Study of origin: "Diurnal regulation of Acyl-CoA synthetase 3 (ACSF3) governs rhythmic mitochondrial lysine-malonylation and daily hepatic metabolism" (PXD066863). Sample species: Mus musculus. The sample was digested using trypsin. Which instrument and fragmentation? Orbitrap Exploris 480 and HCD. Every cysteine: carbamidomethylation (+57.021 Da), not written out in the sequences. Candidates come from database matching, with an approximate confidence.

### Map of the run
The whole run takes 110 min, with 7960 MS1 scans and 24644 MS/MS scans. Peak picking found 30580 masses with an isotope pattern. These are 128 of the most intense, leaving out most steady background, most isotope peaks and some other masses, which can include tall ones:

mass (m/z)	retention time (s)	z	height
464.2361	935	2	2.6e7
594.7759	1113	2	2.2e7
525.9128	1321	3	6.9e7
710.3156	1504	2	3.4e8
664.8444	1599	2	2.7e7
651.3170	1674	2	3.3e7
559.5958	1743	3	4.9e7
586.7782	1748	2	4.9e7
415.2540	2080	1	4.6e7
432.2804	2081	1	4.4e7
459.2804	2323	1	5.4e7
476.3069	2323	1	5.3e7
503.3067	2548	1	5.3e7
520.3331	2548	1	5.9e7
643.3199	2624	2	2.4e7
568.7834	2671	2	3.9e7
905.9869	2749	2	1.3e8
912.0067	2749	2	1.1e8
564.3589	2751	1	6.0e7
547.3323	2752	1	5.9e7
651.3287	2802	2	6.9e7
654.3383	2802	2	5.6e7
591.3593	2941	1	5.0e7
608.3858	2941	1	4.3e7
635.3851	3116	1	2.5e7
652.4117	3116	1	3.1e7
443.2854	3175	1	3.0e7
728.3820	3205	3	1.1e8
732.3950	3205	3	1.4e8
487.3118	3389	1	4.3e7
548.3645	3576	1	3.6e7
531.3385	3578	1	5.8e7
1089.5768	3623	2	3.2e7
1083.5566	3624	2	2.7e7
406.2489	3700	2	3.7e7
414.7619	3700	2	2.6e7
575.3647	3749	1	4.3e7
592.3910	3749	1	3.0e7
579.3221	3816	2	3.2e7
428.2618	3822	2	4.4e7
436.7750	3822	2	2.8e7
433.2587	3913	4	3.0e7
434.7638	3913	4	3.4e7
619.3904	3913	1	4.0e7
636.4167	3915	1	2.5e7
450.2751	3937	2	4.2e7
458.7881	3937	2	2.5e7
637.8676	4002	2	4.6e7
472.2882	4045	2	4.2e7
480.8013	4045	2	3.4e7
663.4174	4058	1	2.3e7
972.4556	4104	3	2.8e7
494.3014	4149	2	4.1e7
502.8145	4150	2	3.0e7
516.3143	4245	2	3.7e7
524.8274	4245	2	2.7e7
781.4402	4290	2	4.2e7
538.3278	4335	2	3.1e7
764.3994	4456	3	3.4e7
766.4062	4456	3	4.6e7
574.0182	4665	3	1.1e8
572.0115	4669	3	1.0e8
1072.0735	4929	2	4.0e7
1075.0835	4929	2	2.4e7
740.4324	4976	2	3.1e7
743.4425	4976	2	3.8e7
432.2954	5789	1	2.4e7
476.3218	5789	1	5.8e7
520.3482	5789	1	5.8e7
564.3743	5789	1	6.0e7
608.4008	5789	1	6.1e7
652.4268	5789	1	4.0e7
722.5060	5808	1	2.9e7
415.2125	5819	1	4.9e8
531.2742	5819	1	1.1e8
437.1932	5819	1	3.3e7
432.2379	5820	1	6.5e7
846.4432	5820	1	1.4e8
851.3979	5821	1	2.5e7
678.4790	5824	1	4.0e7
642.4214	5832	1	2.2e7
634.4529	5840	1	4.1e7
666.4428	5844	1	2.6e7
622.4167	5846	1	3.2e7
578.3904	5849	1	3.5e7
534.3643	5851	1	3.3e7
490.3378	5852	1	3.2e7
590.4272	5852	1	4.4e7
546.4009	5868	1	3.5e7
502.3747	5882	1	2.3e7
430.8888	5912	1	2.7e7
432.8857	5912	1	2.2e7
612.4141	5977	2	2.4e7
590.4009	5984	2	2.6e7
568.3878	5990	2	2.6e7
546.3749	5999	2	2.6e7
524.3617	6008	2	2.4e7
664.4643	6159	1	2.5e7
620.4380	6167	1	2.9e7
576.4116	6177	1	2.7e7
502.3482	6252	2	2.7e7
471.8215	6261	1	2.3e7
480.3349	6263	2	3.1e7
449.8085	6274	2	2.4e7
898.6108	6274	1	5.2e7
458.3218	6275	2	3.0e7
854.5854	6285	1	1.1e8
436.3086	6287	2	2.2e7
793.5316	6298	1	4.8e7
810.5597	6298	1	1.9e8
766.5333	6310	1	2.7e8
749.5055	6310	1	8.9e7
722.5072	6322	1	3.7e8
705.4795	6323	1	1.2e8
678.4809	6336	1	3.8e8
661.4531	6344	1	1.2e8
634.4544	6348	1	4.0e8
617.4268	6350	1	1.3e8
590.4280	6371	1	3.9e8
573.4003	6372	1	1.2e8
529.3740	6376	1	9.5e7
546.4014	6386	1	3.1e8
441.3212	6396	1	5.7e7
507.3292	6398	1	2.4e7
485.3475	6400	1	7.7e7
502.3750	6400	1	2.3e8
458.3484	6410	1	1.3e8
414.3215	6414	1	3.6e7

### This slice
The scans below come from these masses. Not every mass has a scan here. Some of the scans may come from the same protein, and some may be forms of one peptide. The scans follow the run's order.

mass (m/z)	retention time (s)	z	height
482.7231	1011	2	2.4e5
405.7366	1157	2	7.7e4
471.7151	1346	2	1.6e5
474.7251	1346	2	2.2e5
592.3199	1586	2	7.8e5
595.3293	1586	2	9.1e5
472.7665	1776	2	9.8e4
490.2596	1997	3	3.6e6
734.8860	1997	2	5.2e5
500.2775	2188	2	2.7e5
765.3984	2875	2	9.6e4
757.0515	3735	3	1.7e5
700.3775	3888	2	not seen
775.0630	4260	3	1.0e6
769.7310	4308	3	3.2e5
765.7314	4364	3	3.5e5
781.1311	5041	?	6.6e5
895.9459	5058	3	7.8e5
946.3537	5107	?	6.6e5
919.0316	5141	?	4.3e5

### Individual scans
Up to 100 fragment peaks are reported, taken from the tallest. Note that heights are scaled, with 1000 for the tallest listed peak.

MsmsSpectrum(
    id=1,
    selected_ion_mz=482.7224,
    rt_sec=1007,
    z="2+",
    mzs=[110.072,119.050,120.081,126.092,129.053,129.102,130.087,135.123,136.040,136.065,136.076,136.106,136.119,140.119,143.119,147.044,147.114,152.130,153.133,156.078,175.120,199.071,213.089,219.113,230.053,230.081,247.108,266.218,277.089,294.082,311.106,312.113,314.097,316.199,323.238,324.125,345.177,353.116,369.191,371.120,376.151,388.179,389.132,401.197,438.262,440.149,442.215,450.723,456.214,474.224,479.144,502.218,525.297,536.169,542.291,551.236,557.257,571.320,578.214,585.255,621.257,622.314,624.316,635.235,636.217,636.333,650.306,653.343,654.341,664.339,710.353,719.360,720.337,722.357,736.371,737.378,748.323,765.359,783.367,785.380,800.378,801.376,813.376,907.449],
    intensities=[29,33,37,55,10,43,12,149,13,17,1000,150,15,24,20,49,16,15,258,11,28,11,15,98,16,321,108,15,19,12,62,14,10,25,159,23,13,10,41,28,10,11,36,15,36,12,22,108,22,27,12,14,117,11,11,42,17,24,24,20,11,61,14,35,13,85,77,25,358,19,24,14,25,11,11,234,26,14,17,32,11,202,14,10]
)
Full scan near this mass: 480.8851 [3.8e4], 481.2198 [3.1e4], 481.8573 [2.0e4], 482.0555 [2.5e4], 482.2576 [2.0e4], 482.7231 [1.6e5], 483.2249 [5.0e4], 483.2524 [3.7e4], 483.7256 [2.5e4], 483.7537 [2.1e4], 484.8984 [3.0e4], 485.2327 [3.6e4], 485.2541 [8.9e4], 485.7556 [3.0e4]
Marked peaks: y1 = 153.133, y2 = 266.218, y3 = 323.238, y4 = 438.262, y5 = 525.297, y6 = 654.341, y7 = 801.376, b2 = 311.106, b3 = 440.149, y1-H2O = 135.123, y1-NH3 = 136.106, y6-H2O = 636.333, y7-CH4SO = 737.378, y7-H2O = 783.367, b2-CH4SO = 247.108, b3-CH4SO = 376.151, b5-CH4SO = 578.214, b6-CH4SO = 635.235, parent-CH4SO++ = 450.723, ESDG internal = 389.132, M[+15.9949]ESD internal = 479.144, imm Y = 136.076
Proposed peptide: YM[+15.9949]ESDGIK[+6.0201]
ID confidence: 0.99
Competing matches: none close
From: Carbamoyl-phosphate synthase [ammonia], mitochondrial (Cps1, Q8C196)

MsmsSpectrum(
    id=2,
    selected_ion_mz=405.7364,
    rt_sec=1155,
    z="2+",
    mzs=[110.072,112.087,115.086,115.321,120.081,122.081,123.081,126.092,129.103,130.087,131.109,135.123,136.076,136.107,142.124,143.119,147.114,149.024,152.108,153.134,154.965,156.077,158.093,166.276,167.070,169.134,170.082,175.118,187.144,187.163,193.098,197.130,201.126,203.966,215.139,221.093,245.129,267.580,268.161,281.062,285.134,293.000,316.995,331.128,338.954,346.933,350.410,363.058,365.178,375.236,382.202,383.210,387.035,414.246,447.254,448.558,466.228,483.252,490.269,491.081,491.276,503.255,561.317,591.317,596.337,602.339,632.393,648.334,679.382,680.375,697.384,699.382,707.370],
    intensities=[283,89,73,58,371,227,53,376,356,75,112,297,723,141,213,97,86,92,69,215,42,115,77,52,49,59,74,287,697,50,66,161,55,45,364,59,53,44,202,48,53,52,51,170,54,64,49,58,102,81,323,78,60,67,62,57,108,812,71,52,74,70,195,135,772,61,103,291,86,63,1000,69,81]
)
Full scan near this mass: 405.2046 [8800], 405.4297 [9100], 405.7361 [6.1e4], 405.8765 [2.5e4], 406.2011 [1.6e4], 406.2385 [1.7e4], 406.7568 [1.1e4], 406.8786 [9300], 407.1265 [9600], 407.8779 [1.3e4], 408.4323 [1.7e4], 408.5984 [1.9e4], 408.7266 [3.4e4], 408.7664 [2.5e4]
Marked peaks: y1 = 153.134, y2 = 268.161, y3 = 382.202, y4 = 483.252, y5 = 596.337, y6 = 697.384, b2 = 215.139, y1-H2O = 135.123, y1-NH3 = 136.107, y3-NH3 = 365.178, y4-NH3 = 466.228, y6-H2O = 679.382, b2-H2O = 197.130, a2 = 187.144, TND internal = 331.128
Proposed peptide: ITITNDK[+6.0201]
ID confidence: 0.99
Competing matches: none close
From: Heat shock cognate 71 kDa protein (Hspa8, P63017) (or a close relative)

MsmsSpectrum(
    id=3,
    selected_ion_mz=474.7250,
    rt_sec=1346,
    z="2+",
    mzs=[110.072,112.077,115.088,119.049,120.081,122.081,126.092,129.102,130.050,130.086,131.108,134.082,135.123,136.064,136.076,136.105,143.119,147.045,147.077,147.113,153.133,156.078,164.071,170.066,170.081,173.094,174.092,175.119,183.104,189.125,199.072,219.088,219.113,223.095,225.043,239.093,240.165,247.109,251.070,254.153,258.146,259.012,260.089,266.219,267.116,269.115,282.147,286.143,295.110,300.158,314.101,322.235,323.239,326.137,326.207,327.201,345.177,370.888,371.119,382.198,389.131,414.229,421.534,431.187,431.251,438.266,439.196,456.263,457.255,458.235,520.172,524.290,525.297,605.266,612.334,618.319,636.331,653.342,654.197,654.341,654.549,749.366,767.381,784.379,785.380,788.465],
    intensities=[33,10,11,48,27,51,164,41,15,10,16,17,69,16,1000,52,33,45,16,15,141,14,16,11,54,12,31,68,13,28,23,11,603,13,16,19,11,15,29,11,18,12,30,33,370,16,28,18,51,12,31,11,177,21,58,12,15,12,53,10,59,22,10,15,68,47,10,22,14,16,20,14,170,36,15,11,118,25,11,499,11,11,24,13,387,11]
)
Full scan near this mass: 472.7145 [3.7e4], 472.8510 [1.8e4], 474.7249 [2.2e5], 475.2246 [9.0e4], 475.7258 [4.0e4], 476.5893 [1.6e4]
Against scan 1, this peptide measures about 15.99 Da lighter. The peaks in common include that scan's y1, y2, y3, y4, y5 and y6. Moved by the same mass: scan 1's b2 to 295.110, y7 to 785.380.
Marked peaks: y1 = 153.133, y2 = 266.219, y3 = 323.239, y4 = 438.266, y5 = 525.297, y6 = 654.341, y7 = 785.380, b2 = 295.110, y1-H2O = 135.123, y1-NH3 = 136.105, y6-H2O = 636.331, a2 = 267.116, SDG internal = 260.089, DGI internal = 286.143, ESDG internal = 389.131, imm Y = 136.076
Proposed peptide: YMESDGIK[+6.0201]
ID confidence: 0.99
Competing matches: none close
From: Carbamoyl-phosphate synthase [ammonia], mitochondrial (Cps1, Q8C196)

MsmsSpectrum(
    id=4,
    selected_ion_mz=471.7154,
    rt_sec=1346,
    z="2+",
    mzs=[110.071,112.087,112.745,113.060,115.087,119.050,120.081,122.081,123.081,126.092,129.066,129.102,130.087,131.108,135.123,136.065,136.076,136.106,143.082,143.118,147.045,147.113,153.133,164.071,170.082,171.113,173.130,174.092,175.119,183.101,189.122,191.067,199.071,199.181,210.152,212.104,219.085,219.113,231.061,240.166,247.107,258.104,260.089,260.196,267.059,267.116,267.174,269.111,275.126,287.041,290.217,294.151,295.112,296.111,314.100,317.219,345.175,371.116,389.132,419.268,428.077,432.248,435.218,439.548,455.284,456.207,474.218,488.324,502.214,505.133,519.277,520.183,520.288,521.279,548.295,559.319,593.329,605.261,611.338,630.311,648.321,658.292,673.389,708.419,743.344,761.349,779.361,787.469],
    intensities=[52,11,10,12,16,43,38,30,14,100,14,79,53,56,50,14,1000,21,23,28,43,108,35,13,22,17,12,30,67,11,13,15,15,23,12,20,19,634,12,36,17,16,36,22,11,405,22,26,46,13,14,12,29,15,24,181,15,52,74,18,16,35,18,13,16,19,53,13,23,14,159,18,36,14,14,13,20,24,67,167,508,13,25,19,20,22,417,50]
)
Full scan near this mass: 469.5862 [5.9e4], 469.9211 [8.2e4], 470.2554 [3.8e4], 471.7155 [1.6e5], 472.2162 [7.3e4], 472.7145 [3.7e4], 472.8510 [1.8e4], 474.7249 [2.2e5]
Compared with scan 3, the neutral mass is about 6.02 Da lighter. Recurring here: scan 3's b2. Shifted by that mass: that scan's y1 to 147.113, y2 to 260.196, y3 to 317.219, y4 to 432.248, y5 to 519.277.
Marked peaks: y1 = 147.113, y2 = 260.196, y3 = 317.219, y4 = 432.248, y5 = 519.277, y6 = 648.321, y7 = 779.361, b2 = 295.112, y1-H2O = 129.102, y1-NH3 = 130.087, y6-H2O = 630.311, y7-H2O = 761.349, a2 = 267.116, GI-CO internal = 143.118, GI internal = 171.113, SDG internal = 260.089, ESDG internal = 389.132, imm Y = 136.076
Proposed peptide: YMESDGIK
ID confidence: 0.99
Competing matches: none close
From: Carbamoyl-phosphate synthase [ammonia], mitochondrial (Cps1, Q8C196)

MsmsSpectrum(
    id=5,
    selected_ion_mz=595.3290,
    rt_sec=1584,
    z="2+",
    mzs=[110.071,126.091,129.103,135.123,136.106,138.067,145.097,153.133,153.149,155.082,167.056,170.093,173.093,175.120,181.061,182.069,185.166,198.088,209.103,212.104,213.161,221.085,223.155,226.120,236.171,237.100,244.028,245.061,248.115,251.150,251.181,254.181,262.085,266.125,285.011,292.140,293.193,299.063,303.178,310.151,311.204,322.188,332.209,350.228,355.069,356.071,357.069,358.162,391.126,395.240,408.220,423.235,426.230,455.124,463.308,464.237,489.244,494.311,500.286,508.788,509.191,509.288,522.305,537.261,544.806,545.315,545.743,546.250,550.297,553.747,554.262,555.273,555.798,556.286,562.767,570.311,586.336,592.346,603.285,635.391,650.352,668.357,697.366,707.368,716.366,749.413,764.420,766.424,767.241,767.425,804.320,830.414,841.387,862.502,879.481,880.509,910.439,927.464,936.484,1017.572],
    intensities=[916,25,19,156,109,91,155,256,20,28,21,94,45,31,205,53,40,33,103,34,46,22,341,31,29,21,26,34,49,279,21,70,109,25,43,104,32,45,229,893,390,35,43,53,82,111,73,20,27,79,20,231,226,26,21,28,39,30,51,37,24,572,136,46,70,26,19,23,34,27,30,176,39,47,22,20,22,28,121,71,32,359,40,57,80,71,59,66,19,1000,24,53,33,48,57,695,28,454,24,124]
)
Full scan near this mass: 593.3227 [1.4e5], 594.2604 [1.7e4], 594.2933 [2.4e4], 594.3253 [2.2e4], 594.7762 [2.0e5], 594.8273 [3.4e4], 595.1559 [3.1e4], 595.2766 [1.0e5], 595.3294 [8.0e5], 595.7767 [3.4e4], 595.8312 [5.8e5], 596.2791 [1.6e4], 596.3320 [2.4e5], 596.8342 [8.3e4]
Marked peaks: y1 = 153.133, y2 = 254.181, y3 = 311.204, y4 = 426.230, y5 = 555.273, y6 = 668.357, y7 = 767.425, y8 = 880.509, y9 = 1017.572, y9++ = 509.288, y10++ = 544.806, b2 = 173.093, b3 = 310.151, b4 = 423.235, b5 = 522.305, b6 = 635.391, b9 = 936.484, y1-H2O = 135.123, y1-NH3 = 136.106, y2-H2O = 236.171, y3-H2O = 293.193, y4-H2O = 408.220, y5-H2O = 537.261, y6-H2O = 650.352, y7-H2O = 749.413, y8-H2O = 862.502, y9-H2O++ = 500.286, b2-H2O = 155.082, b3-H2O = 292.140, a2 = 145.097, a4 = 395.240, a5 = 494.311, IV-CO internal = 185.166, AH internal = 209.103, IV internal = 213.161, HI-CO internal = 223.155, HI internal = 251.150, AHI internal = 322.188, LED internal = 358.162, imm H = 110.071
Proposed peptide: TAHIVLEDGTK[+6.0201]
ID confidence: 0.99
Competing matches: none close
From: Carbamoyl-phosphate synthase [ammonia], mitochondrial (Cps1, Q8C196)

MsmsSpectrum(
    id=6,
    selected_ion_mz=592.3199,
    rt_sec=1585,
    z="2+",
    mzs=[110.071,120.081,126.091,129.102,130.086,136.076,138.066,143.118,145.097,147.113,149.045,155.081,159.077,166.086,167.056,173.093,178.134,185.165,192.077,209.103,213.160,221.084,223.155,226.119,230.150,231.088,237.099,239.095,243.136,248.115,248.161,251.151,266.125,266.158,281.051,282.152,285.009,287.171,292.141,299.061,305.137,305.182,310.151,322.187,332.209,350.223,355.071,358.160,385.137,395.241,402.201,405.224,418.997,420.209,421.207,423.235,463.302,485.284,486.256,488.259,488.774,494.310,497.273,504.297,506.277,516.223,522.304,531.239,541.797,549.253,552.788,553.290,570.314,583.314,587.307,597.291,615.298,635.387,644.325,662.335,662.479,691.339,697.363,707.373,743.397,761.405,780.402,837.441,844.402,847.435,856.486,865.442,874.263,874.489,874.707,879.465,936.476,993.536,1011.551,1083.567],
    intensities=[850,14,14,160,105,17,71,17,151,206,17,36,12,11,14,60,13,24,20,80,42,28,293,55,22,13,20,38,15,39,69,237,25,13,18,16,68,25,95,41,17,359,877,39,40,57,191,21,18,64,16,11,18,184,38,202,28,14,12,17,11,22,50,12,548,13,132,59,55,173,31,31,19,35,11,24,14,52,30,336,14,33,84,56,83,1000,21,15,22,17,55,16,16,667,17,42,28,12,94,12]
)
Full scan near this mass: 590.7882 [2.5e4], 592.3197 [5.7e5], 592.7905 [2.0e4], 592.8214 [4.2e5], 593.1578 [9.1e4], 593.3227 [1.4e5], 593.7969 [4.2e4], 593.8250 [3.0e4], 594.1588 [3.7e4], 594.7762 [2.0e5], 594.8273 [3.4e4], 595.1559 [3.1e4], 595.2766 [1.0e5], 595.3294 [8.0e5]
Against scan 5, this peptide measures about 6.02 Da lighter. Shared peaks include scan 5's b2, b3, b4, b5, b6 and b9. Moved by the same mass: scan 5's y1 to 147.113, y2 to 248.161, y3 to 305.182, y4 to 420.209, y5 to 549.253.
Marked peaks: y1 = 147.113, y2 = 248.161, y3 = 305.182, y4 = 420.209, y5 = 549.253, y6 = 662.335, y7 = 761.405, y8 = 874.489, y9 = 1011.551, y9++ = 506.277, y10++ = 541.797, b2 = 173.093, b3 = 310.151, b4 = 423.235, b5 = 522.304, b6 = 635.387, b8 = 879.465, b9 = 936.476, y1-H2O = 129.102, y1-NH3 = 130.086, y2-H2O = 230.150, y3-H2O = 287.171, y4-H2O = 402.201, y5-H2O = 531.239, y5-H2O++ = 266.125, y6-H2O = 644.325, y7-H2O = 743.397, y8-H2O = 856.486, y9-H2O = 993.536, y9-H2O++ = 497.273, b2-H2O = 155.081, b3-H2O = 292.141, b4-H2O = 405.224, b5-H2O = 504.297, a2 = 145.097, a4 = 395.241, a5 = 494.310, parent-H2O++ = 583.314, GT internal = 159.077, IV-CO internal = 185.165, AH internal = 209.103, IV internal = 213.160, HI-CO internal = 223.155, LE internal = 243.136, HI internal = 251.151, AHI internal = 322.187, LED internal = 358.160, HIVL internal = 463.302, imm H = 110.071
Proposed peptide: TAHIVLEDGTK
ID confidence: 0.99
Competing matches: none close
From: Carbamoyl-phosphate synthase [ammonia], mitochondrial (Cps1, Q8C196)

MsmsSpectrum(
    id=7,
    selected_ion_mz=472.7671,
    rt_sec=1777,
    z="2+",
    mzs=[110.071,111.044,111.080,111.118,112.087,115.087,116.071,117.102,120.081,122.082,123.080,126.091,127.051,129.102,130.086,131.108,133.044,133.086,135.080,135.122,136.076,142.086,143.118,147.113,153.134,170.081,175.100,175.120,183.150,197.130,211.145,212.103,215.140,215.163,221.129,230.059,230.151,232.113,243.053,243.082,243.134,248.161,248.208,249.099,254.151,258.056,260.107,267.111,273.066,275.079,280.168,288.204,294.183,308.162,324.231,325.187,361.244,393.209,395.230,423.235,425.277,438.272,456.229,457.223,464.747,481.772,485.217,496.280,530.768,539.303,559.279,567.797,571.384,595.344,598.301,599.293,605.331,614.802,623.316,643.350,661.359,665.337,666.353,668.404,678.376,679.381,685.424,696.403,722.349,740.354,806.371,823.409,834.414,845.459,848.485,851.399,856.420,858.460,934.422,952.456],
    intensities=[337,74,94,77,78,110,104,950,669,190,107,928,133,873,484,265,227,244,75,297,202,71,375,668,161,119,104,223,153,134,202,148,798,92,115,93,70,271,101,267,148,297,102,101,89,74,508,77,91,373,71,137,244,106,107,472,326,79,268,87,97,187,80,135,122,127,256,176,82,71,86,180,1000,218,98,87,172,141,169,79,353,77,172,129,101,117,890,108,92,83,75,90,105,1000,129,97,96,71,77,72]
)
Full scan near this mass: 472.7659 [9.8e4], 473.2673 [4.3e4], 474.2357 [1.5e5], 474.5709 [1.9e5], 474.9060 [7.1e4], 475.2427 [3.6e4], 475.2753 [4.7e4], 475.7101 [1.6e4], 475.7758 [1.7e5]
Marked peaks: y1 = 147.113, y2 = 248.161, y3 = 361.244, y5 = 571.384, y6 = 685.424, y7 = 845.459, y7++ = 423.235, b2 = 260.107, y1-H2O = 129.102, y1-NH3 = 130.086, y2-H2O = 230.151, y6-NH3 = 668.404, a2 = 232.113, PII internal = 324.231, NPI internal = 325.187, PIIT internal = 425.277, NPII internal = 438.272, CNPI internal = 485.217, imm C(cam) = 133.044
Proposed peptide: VCNPIITK
ID confidence: 0.99
Competing matches: none close
From: Heat shock cognate 71 kDa protein (Hspa8, P63017)

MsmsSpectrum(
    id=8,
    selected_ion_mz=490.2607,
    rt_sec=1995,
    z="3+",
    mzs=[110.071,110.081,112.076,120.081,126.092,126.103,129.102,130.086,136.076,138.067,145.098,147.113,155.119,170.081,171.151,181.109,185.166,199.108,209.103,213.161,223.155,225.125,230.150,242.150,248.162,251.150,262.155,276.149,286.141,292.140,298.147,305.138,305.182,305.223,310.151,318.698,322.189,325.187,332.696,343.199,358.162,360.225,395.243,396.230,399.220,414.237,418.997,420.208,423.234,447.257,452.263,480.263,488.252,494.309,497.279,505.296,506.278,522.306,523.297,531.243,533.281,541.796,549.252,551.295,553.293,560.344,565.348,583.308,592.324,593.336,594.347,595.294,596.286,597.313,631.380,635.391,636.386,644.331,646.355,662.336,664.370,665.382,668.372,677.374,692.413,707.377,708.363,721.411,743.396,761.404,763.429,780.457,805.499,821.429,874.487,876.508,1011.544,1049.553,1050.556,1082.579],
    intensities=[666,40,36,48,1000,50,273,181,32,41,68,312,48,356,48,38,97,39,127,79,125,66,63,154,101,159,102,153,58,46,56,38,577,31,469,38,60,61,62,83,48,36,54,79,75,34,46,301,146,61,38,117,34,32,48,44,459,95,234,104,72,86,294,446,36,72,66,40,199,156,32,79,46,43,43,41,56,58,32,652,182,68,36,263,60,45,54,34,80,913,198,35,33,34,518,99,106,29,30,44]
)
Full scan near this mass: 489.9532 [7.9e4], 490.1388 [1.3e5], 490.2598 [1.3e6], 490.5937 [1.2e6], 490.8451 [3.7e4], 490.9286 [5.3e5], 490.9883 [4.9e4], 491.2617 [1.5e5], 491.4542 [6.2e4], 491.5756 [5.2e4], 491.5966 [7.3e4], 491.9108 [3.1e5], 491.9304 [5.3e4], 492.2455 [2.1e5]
Compared with scan 6, the neutral mass is about 285.14 Da heavier. The peaks in common include scan 6's y4, y5, y6, y7, y8, y9, y9++ and y10++. Shifted by that mass: that scan's b4 to 708.363 (b6 here).
Marked peaks: y1 = 147.113, y2 = 248.162, y3 = 305.182, y4 = 420.208, y5 = 549.252, y6 = 662.336, y7 = 761.404, y8 = 874.487, y9 = 1011.544, y9++ = 506.278, y10 = 1082.579, y10++ = 541.796, y11++ = 592.324, b2 = 286.141, b5++ = 298.147, b6 = 708.363, b9 = 1049.553, y1-H2O = 129.102, y1-NH3 = 130.086, y2-H2O = 230.150, y5-H2O = 531.243, y6-H2O = 644.331, y7-H2O = 743.396, y9-H2O++ = 497.279, y10-NH3++ = 533.281, y11-H2O++ = 583.308, AH-CO internal = 181.109, IV-CO internal = 185.166, AH internal = 209.103, IV internal = 213.161, HI-CO internal = 223.155, HI internal = 251.150, TAH-H2O internal = 292.140, TAH internal = 310.151, AHI internal = 322.189, LED internal = 358.162, TAHI internal = 423.234, imm H = 110.071, b9 isotope = 1050.556
Proposed peptide: AK[+86.0004]TAHIVLEDGTK
ID confidence: 0.99
Competing matches: none close
From: Carbamoyl-phosphate synthase [ammonia], mitochondrial (Cps1, Q8C196)

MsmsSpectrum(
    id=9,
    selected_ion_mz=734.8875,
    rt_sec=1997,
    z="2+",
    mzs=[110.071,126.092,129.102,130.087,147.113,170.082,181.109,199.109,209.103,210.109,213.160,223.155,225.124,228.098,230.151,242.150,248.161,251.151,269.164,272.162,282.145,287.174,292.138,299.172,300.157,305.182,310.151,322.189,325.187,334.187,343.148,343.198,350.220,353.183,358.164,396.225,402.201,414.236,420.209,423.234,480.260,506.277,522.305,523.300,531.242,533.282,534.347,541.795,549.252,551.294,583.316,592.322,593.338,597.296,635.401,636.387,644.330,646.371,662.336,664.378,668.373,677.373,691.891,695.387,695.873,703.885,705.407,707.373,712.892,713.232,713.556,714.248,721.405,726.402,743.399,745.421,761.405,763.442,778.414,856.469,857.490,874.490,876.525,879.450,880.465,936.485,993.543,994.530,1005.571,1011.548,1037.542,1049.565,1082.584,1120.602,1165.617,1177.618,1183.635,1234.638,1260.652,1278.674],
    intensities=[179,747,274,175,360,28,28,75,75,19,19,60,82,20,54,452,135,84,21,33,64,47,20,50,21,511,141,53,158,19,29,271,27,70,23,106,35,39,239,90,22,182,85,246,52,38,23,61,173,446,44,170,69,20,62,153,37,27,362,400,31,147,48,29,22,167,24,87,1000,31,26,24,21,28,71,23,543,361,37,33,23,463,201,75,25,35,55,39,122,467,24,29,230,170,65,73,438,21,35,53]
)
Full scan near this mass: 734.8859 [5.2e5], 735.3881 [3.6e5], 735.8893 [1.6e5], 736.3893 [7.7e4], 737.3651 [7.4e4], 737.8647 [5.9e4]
Same neutral mass as scan 8, in a different charge state and at about the same time. The peaks in common include that scan's y6, y7, y8, y9, y9++, y10, y10++ and y11++.
Marked peaks: y1 = 147.113, y2 = 248.161, y3 = 305.182, y4 = 420.209, y5 = 549.252, y6 = 662.336, y7 = 761.405, y8 = 874.490, y9 = 1011.548, y9++ = 506.277, y10 = 1082.584, y10++ = 541.795, y11 = 1183.635, y11++ = 592.322, b9 = 1049.565, y1-H2O = 129.102, y1-NH3 = 130.087, y2-H2O = 230.151, y3-H2O = 287.174, y4-H2O = 402.201, y5-H2O = 531.242, y6-H2O = 644.330, y7-H2O = 743.399, y9-H2O = 993.543, y9-NH3 = 994.530, y10-NH3++ = 533.282, y11-H2O = 1165.617, y11-H2O++ = 583.316, AH-CO internal = 181.109, AH internal = 209.103, IV internal = 213.160, HI-CO internal = 223.155, HI internal = 251.151, TAH-H2O internal = 292.138, TAH internal = 310.151, AHI internal = 322.189, HIV internal = 350.220, TAHI internal = 423.234, imm H = 110.071
Proposed peptide: AK[+86.0004]TAHIVLEDGTK
ID confidence: 0.99
Competing matches: none close
From: Carbamoyl-phosphate synthase [ammonia], mitochondrial (Cps1, Q8C196)

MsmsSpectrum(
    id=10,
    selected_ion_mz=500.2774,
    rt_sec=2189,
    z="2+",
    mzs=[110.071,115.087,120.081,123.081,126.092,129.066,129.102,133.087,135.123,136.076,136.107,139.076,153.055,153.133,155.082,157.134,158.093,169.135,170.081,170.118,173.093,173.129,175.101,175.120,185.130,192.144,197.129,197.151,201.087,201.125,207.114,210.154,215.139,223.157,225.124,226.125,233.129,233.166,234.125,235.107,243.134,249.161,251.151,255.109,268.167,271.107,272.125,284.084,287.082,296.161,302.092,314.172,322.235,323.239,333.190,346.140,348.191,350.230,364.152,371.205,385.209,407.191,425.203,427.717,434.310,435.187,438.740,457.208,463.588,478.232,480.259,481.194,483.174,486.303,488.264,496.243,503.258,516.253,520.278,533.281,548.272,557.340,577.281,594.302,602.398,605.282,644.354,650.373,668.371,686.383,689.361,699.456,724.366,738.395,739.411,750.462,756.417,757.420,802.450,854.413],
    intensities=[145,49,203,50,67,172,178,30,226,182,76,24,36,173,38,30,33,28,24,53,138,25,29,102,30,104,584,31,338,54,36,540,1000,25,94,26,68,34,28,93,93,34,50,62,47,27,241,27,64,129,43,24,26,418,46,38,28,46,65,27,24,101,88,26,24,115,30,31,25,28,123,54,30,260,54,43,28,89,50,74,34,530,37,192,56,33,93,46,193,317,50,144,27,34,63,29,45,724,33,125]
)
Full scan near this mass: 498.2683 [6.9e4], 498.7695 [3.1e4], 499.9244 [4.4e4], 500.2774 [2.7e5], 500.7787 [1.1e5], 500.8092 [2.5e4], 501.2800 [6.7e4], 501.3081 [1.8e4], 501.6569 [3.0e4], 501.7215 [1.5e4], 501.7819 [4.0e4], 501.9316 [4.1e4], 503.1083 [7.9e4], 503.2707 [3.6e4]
Marked peaks: y1 = 153.133, y2 = 210.154, y3 = 323.239, y4 = 486.303, y5 = 557.340, y6 = 686.383, y7 = 757.420, b2 = 243.134, b3 = 314.172, y1-H2O = 135.123, y1-NH3 = 136.107, y2-H2O = 192.144, y6-H2O = 668.371, y7-H2O = 739.411, b2-H2O = 225.124, b3-H2O = 296.161, b4-H2O = 425.203, b5-H2O = 496.243, a2 = 215.139, IA-CO internal = 157.134, AE-CO internal = 173.093, IA internal = 185.130, AE internal = 201.087, AY-CO internal = 207.114, AY internal = 235.107, AEA internal = 272.125, EAY-H2O internal = 346.140, AYL internal = 348.191, EAY internal = 364.152, IAEA internal = 385.209, AEAY internal = 435.187, imm Y = 136.076
Proposed peptide: EIAEAYLGK[+6.0201]
ID confidence: 0.99
Competing matches: none close
From: Heat shock cognate 71 kDa protein (Hspa8, P63017)

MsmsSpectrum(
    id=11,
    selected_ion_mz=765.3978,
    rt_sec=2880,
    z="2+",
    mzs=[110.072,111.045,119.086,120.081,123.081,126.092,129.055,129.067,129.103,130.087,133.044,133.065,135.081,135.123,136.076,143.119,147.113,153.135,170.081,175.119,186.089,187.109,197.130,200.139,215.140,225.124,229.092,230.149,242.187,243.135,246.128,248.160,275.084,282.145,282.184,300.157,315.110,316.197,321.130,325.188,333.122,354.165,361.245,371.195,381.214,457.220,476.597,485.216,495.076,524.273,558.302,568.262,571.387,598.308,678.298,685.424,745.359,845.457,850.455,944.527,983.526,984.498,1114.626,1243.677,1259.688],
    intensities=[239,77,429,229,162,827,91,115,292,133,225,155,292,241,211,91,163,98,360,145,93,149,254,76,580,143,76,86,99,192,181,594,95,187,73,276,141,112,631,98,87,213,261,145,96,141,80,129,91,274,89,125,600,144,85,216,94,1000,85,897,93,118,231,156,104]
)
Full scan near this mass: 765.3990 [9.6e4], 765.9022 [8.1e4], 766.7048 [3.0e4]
Relative to scan 7, the neutral mass is about 585.26 Da heavier. The peaks in common include that scan's y1, y2, y3, y5, y6 and y7.
Marked peaks: y1 = 147.113, y2 = 248.160, y3 = 361.245, y5 = 571.387, y6 = 685.424, y7 = 845.457, y8 = 944.527, b2 = 243.135, y1-H2O = 129.103, y1-NH3 = 130.087, y2-H2O = 230.149, b2-H2O = 225.124, b3-H2O = 354.165, b4-H2O = 568.262, a2 = 215.140, NPI internal = 325.188, CNPI internal = 485.216, imm C(cam) = 133.044
Proposed peptide: ELEK[+86.0004]VCNPIITK
ID confidence: 0.99
Competing matches: none close
From: Heat shock cognate 71 kDa protein (Hspa8, P63017)

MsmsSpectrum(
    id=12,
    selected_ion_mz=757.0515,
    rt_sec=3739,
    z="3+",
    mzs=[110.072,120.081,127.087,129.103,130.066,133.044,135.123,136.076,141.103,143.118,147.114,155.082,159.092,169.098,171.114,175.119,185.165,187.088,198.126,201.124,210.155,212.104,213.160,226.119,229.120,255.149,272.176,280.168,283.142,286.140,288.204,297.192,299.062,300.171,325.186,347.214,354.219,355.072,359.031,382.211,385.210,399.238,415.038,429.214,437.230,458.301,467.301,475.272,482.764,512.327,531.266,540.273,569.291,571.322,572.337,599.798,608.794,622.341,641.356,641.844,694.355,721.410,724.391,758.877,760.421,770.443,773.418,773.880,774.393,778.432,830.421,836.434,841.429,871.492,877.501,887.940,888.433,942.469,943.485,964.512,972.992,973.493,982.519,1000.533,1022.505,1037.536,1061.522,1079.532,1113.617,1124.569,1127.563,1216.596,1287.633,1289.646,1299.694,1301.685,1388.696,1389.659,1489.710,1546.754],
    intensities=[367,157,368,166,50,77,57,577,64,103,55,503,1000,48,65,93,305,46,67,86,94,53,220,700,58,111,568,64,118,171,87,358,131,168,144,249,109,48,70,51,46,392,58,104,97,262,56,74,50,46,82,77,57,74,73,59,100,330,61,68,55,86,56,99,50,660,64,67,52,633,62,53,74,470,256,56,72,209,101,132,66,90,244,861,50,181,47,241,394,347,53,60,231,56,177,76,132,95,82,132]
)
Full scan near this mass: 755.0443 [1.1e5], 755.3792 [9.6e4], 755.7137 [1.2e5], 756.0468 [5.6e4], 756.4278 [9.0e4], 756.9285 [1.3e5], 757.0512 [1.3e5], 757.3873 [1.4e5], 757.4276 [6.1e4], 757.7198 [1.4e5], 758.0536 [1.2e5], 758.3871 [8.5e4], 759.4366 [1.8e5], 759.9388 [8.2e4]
Marked peaks: y2 = 210.155, y3 = 347.214, y4 = 475.272, y5 = 622.341, y6 = 721.410, y7 = 778.432, y8 = 877.501, y9 = 1037.536, y10 = 1124.569, y11 = 1287.633, y12 = 1388.696, y13 = 1489.710, y14 = 1546.754, y14++ = 773.880, y15++ = 830.421, y16++ = 887.940, y18++ = 972.992, y19++ = 1022.505, b2 = 155.082, b3 = 226.119, b4 = 325.186, b5 = 382.211, b11 = 982.519, y1-H2O = 135.123, b11-H2O = 964.512, b12-H2O = 1127.563, a2 = 127.087, a3 = 198.126, a4 = 297.192, GID internal = 286.140, VGID internal = 385.210, imm H = 110.072, imm F = 120.081, imm C(cam) = 133.044, imm Y = 136.076, y18++ isotope = 973.493
Proposed peptide: GPAVGIDLGTTYSCVGVFQHGK[+6.0201]
ID confidence: 0.99
Competing matches: none close
From: Heat shock cognate 71 kDa protein (Hspa8, P63017)

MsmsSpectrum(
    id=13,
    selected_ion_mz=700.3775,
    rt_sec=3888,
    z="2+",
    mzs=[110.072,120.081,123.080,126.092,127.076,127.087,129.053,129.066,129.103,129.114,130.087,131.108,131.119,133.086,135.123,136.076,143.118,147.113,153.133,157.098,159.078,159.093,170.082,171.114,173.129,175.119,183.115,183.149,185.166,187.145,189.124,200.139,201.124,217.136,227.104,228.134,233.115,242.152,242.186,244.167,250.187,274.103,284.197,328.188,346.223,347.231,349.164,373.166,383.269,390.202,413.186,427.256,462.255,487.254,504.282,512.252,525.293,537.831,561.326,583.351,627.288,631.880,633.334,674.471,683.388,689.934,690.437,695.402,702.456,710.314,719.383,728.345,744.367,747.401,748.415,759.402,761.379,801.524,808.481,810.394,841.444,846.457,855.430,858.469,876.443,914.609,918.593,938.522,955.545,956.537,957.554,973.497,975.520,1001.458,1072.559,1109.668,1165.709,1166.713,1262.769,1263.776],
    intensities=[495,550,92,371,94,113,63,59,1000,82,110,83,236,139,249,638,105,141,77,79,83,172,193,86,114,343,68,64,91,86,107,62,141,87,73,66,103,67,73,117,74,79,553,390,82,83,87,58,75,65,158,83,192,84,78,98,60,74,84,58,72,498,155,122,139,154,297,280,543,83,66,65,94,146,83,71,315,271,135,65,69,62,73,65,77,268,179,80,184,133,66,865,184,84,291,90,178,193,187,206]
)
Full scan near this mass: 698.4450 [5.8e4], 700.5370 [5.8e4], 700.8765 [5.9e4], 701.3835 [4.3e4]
Marked peaks: y1 = 147.113, y3 = 347.231, y4 = 462.255, y5 = 561.326, y6 = 747.401, y7 = 876.443, y8 = 973.497, y8++ = 487.254, y9 = 1072.559, b2 = 328.188, b3 = 427.256, y1-H2O = 129.103, y1-NH3 = 130.087, imm W = 159.093
Proposed peptide: LK[+86.0004]VPEWVDTVK
ID confidence: 0.99
Competing matches: none close
From: Small ribosomal subunit protein eS19 (Rps19, Q9CZX8)

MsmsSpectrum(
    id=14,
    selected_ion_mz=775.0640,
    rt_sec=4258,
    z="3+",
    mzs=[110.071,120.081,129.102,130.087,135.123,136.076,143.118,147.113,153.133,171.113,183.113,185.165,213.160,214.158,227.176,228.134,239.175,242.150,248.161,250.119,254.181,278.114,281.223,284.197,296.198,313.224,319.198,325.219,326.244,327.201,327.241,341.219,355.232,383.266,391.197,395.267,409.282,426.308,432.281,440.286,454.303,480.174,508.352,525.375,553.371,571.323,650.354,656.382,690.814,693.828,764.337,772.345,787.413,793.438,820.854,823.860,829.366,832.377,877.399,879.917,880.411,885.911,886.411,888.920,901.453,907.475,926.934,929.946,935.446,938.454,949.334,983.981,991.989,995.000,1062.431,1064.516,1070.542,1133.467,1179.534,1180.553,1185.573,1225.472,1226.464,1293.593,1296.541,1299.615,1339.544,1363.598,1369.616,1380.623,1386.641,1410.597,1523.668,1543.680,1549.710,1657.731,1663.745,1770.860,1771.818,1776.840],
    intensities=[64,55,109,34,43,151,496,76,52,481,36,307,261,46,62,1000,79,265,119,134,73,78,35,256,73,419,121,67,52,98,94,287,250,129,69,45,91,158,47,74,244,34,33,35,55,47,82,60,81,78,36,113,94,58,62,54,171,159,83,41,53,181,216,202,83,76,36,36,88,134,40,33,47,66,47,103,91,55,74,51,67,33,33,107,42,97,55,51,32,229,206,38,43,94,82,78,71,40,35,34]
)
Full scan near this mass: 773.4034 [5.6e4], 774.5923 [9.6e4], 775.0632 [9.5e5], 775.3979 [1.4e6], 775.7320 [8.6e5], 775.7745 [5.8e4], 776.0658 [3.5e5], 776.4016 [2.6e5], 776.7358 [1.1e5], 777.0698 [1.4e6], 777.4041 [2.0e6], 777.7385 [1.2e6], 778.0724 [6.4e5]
Marked peaks: y1 = 147.113, y2 = 248.161, y3 = 319.198, y4 = 432.281, y5 = 650.354, y6 = 787.413, y7 = 901.453, y8 = 1064.516, y9 = 1179.534, y10 = 1293.593, y11 = 1380.623, y11++ = 690.814, y12 = 1543.680, y12++ = 772.345, y13 = 1657.731, y13++ = 829.366, y14++ = 885.911, y15++ = 935.446, y16++ = 991.989, b2 = 171.113, b3 = 228.134, b4 = 341.219, b5 = 454.303, b6 = 553.371, y1-H2O = 129.102, y1-NH3 = 130.087, y11-NH3 = 1363.598, y13-NH3++ = 820.854, y14-NH3++ = 877.399, y15-NH3++ = 926.934, a2 = 143.118, a4 = 313.224, a5 = 426.308, a6 = 525.375, LV-CO internal = 185.165, LV internal = 213.160, LL internal = 227.176, AGL internal = 242.150, NY-CO internal = 250.119, NY internal = 278.114, GLL internal = 284.197, LLV internal = 326.244, VLN internal = 327.201, AGLL internal = 355.232, GLLV internal = 383.266, LNY internal = 391.197, LVLN internal = 440.286, YSND internal = 480.174, imm H = 110.071, imm Y = 136.076, y14++ isotope = 886.411
Proposed peptide: VAGLLVLNYSNDYNHW[+31.9898]LATK
ID confidence: 0.90
Competing matches: none close
From: Carbamoyl-phosphate synthase [ammonia], mitochondrial (Cps1, Q8C196)

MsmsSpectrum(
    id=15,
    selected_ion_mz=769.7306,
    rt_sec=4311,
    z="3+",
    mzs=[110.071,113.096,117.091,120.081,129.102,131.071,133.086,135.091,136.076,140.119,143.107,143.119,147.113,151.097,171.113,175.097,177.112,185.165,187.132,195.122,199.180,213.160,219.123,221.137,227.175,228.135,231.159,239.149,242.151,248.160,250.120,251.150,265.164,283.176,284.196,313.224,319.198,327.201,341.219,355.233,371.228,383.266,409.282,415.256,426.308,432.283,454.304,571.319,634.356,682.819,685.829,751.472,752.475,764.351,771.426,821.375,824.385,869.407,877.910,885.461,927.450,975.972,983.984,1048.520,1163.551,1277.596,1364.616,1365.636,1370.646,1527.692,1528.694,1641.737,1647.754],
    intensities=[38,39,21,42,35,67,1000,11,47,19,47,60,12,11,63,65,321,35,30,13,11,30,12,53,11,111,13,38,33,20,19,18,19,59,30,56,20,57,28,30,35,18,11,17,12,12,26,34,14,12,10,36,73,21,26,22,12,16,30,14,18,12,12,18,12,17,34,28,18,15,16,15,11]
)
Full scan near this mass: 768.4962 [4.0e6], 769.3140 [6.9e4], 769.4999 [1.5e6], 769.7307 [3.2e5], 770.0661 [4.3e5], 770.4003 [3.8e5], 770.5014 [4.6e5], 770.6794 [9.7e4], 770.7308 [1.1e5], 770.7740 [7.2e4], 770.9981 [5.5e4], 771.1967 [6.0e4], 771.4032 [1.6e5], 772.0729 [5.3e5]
Compared with scan 14, this peptide measures about 16.00 Da lighter. Recurring here: scan 14's b2, b3, b4, b5, y1, y2, y3 and y4. Moved by the same mass: that scan's y5 to 634.356, y6 to 771.426, y7 to 885.461, y8 to 1048.520, y9 to 1163.551.
Marked peaks: y1 = 147.113, y2 = 248.160, y3 = 319.198, y4 = 432.283, y5 = 634.356, y6 = 771.426, y7 = 885.461, y8 = 1048.520, y9 = 1163.551, y10 = 1277.596, y11 = 1364.616, y11++ = 682.819, y12 = 1527.692, y12++ = 764.351, y13 = 1641.737, y13++ = 821.375, y14++ = 877.910, y15++ = 927.450, y16++ = 983.984, b2 = 171.113, b3 = 228.135, b4 = 341.219, b5 = 454.304, y1-H2O = 129.102, y3-H2O++ = 151.097, y4-NH3 = 415.256, y14-NH3++ = 869.407, a2 = 143.119, a4 = 313.224, a5 = 426.308, AGL internal = 242.151, GLL internal = 284.196, AGLL internal = 355.233, GLLV internal = 383.266, imm H = 110.071, imm Y = 136.076, y12 isotope = 1528.694
Proposed peptide: VAGLLVLNYSNDYNHW[+15.9949]LATK
ID confidence: 0.90
Competing matches: none close
From: Carbamoyl-phosphate synthase [ammonia], mitochondrial (Cps1, Q8C196)

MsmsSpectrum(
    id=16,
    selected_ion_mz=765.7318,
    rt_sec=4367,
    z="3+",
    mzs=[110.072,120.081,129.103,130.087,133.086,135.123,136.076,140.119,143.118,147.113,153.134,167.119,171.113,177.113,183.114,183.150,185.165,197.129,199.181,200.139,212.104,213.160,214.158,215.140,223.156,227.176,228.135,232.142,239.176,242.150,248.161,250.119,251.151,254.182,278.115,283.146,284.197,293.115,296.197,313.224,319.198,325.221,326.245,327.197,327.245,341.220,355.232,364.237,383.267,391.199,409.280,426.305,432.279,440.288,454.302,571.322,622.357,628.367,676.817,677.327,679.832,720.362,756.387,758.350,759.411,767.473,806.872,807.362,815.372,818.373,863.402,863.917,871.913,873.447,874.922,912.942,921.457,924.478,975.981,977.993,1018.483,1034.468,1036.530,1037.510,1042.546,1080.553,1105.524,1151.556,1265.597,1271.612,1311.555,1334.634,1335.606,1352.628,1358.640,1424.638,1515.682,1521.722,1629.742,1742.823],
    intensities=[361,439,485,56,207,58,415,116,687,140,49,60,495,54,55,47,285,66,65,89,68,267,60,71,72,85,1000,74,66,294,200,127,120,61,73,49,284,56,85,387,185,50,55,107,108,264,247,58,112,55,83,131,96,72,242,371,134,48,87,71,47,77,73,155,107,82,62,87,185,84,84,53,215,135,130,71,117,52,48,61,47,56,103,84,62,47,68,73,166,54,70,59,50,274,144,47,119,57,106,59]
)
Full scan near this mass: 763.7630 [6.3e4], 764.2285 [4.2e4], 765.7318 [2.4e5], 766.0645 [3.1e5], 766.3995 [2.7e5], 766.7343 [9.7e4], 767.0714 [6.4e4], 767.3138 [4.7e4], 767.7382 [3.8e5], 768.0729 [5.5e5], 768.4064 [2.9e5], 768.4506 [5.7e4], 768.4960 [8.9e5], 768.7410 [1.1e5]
Compared with scan 15, this peptide measures about 12.00 Da lighter. Shared peaks include that scan's b2, b3, b4, b5, y1, y2, y3 and y4. Shifted by that mass: that scan's y5 to 622.357, y8 to 1036.530, y9 to 1151.556, y10 to 1265.597, y11 to 1352.628.
Marked peaks: y1 = 147.113, y2 = 248.161, y3 = 319.198, y4 = 432.279, y5 = 622.357, y6 = 759.411, y8 = 1036.530, y9 = 1151.556, y10 = 1265.597, y11 = 1352.628, y11++ = 676.817, y12 = 1515.682, y12++ = 758.350, y13 = 1629.742, y13++ = 815.372, y14 = 1742.823, y14++ = 871.913, y15++ = 921.457, y16++ = 977.993, b2 = 171.113, b3 = 228.135, b4 = 341.220, b5 = 454.302, y1-H2O = 129.103, y1-NH3 = 130.087, y11-H2O = 1334.634, y11-NH3 = 1335.606, y14-NH3++ = 863.402, y15-NH3++ = 912.942, a2 = 143.118, a3 = 200.139, a4 = 313.224, LV-CO internal = 185.165, LL-CO internal = 199.181, LV internal = 213.160, LL internal = 227.176, AGL internal = 242.150, NY-CO internal = 250.119, NY internal = 278.115, GLL internal = 284.197, LLV internal = 326.245, AGLL internal = 355.232, GLLV internal = 383.267, LNY internal = 391.199, LVLN internal = 440.288, imm H = 110.072, imm Y = 136.076
Proposed peptide: VAGLLVLNYSNDYNHW[+3.9949]LATK
ID confidence: 0.90
Competing matches: none close
From: Carbamoyl-phosphate synthase [ammonia], mitochondrial (Cps1, Q8C196)

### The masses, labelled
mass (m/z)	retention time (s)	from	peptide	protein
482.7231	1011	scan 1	YM[+15.9949]ESDGIK[+6.0201]	Cps1
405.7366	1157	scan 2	ITITNDK[+6.0201]	Hspa8 (or a close relative)
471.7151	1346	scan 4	YMESDGIK	Cps1
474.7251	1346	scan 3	YMESDGIK[+6.0201]	Cps1
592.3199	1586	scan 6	TAHIVLEDGTK	Cps1
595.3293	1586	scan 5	TAHIVLEDGTK[+6.0201]	Cps1
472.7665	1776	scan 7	VCNPIITK	Hspa8
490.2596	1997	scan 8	AK[+86.0004]TAHIVLEDGTK	Cps1
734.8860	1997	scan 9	AK[+86.0004]TAHIVLEDGTK	Cps1
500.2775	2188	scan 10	EIAEAYLGK[+6.0201]	Hspa8
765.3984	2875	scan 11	ELEK[+86.0004]VCNPIITK	Hspa8
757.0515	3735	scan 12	GPAVGIDLGTTYSCVGVFQHGK[+6.0201]	Hspa8
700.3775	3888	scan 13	LK[+86.0004]VPEWVDTVK	Rps19
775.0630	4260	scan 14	VAGLLVLNYSNDYNHW[+31.9898]LATK	Cps1
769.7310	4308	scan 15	VAGLLVLNYSNDYNHW[+15.9949]LATK	Cps1
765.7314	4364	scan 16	VAGLLVLNYSNDYNHW[+3.9949]LATK	Cps1
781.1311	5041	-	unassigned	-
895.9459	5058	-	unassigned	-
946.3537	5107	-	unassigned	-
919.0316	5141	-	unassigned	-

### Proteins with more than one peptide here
- Scans 1, 3, 4, 5, 6, 8, 9, 14, 15 and 16: 4 peptides of Carbamoyl-phosphate synthase [ammonia], mitochondrial (Cps1, Q8C196). These scans cover residues 43-55 and 120-147 of its 1500 residues.
- Scans 2, 7, 10, 11 and 12: 5 peptides of Heat shock cognate 71 kDa protein (Hspa8, P63017). These scans cover residues 4-25, 129-137, 501-507 and 598-609 of its 646 residues. 1 of the peptides could also come from a close relative.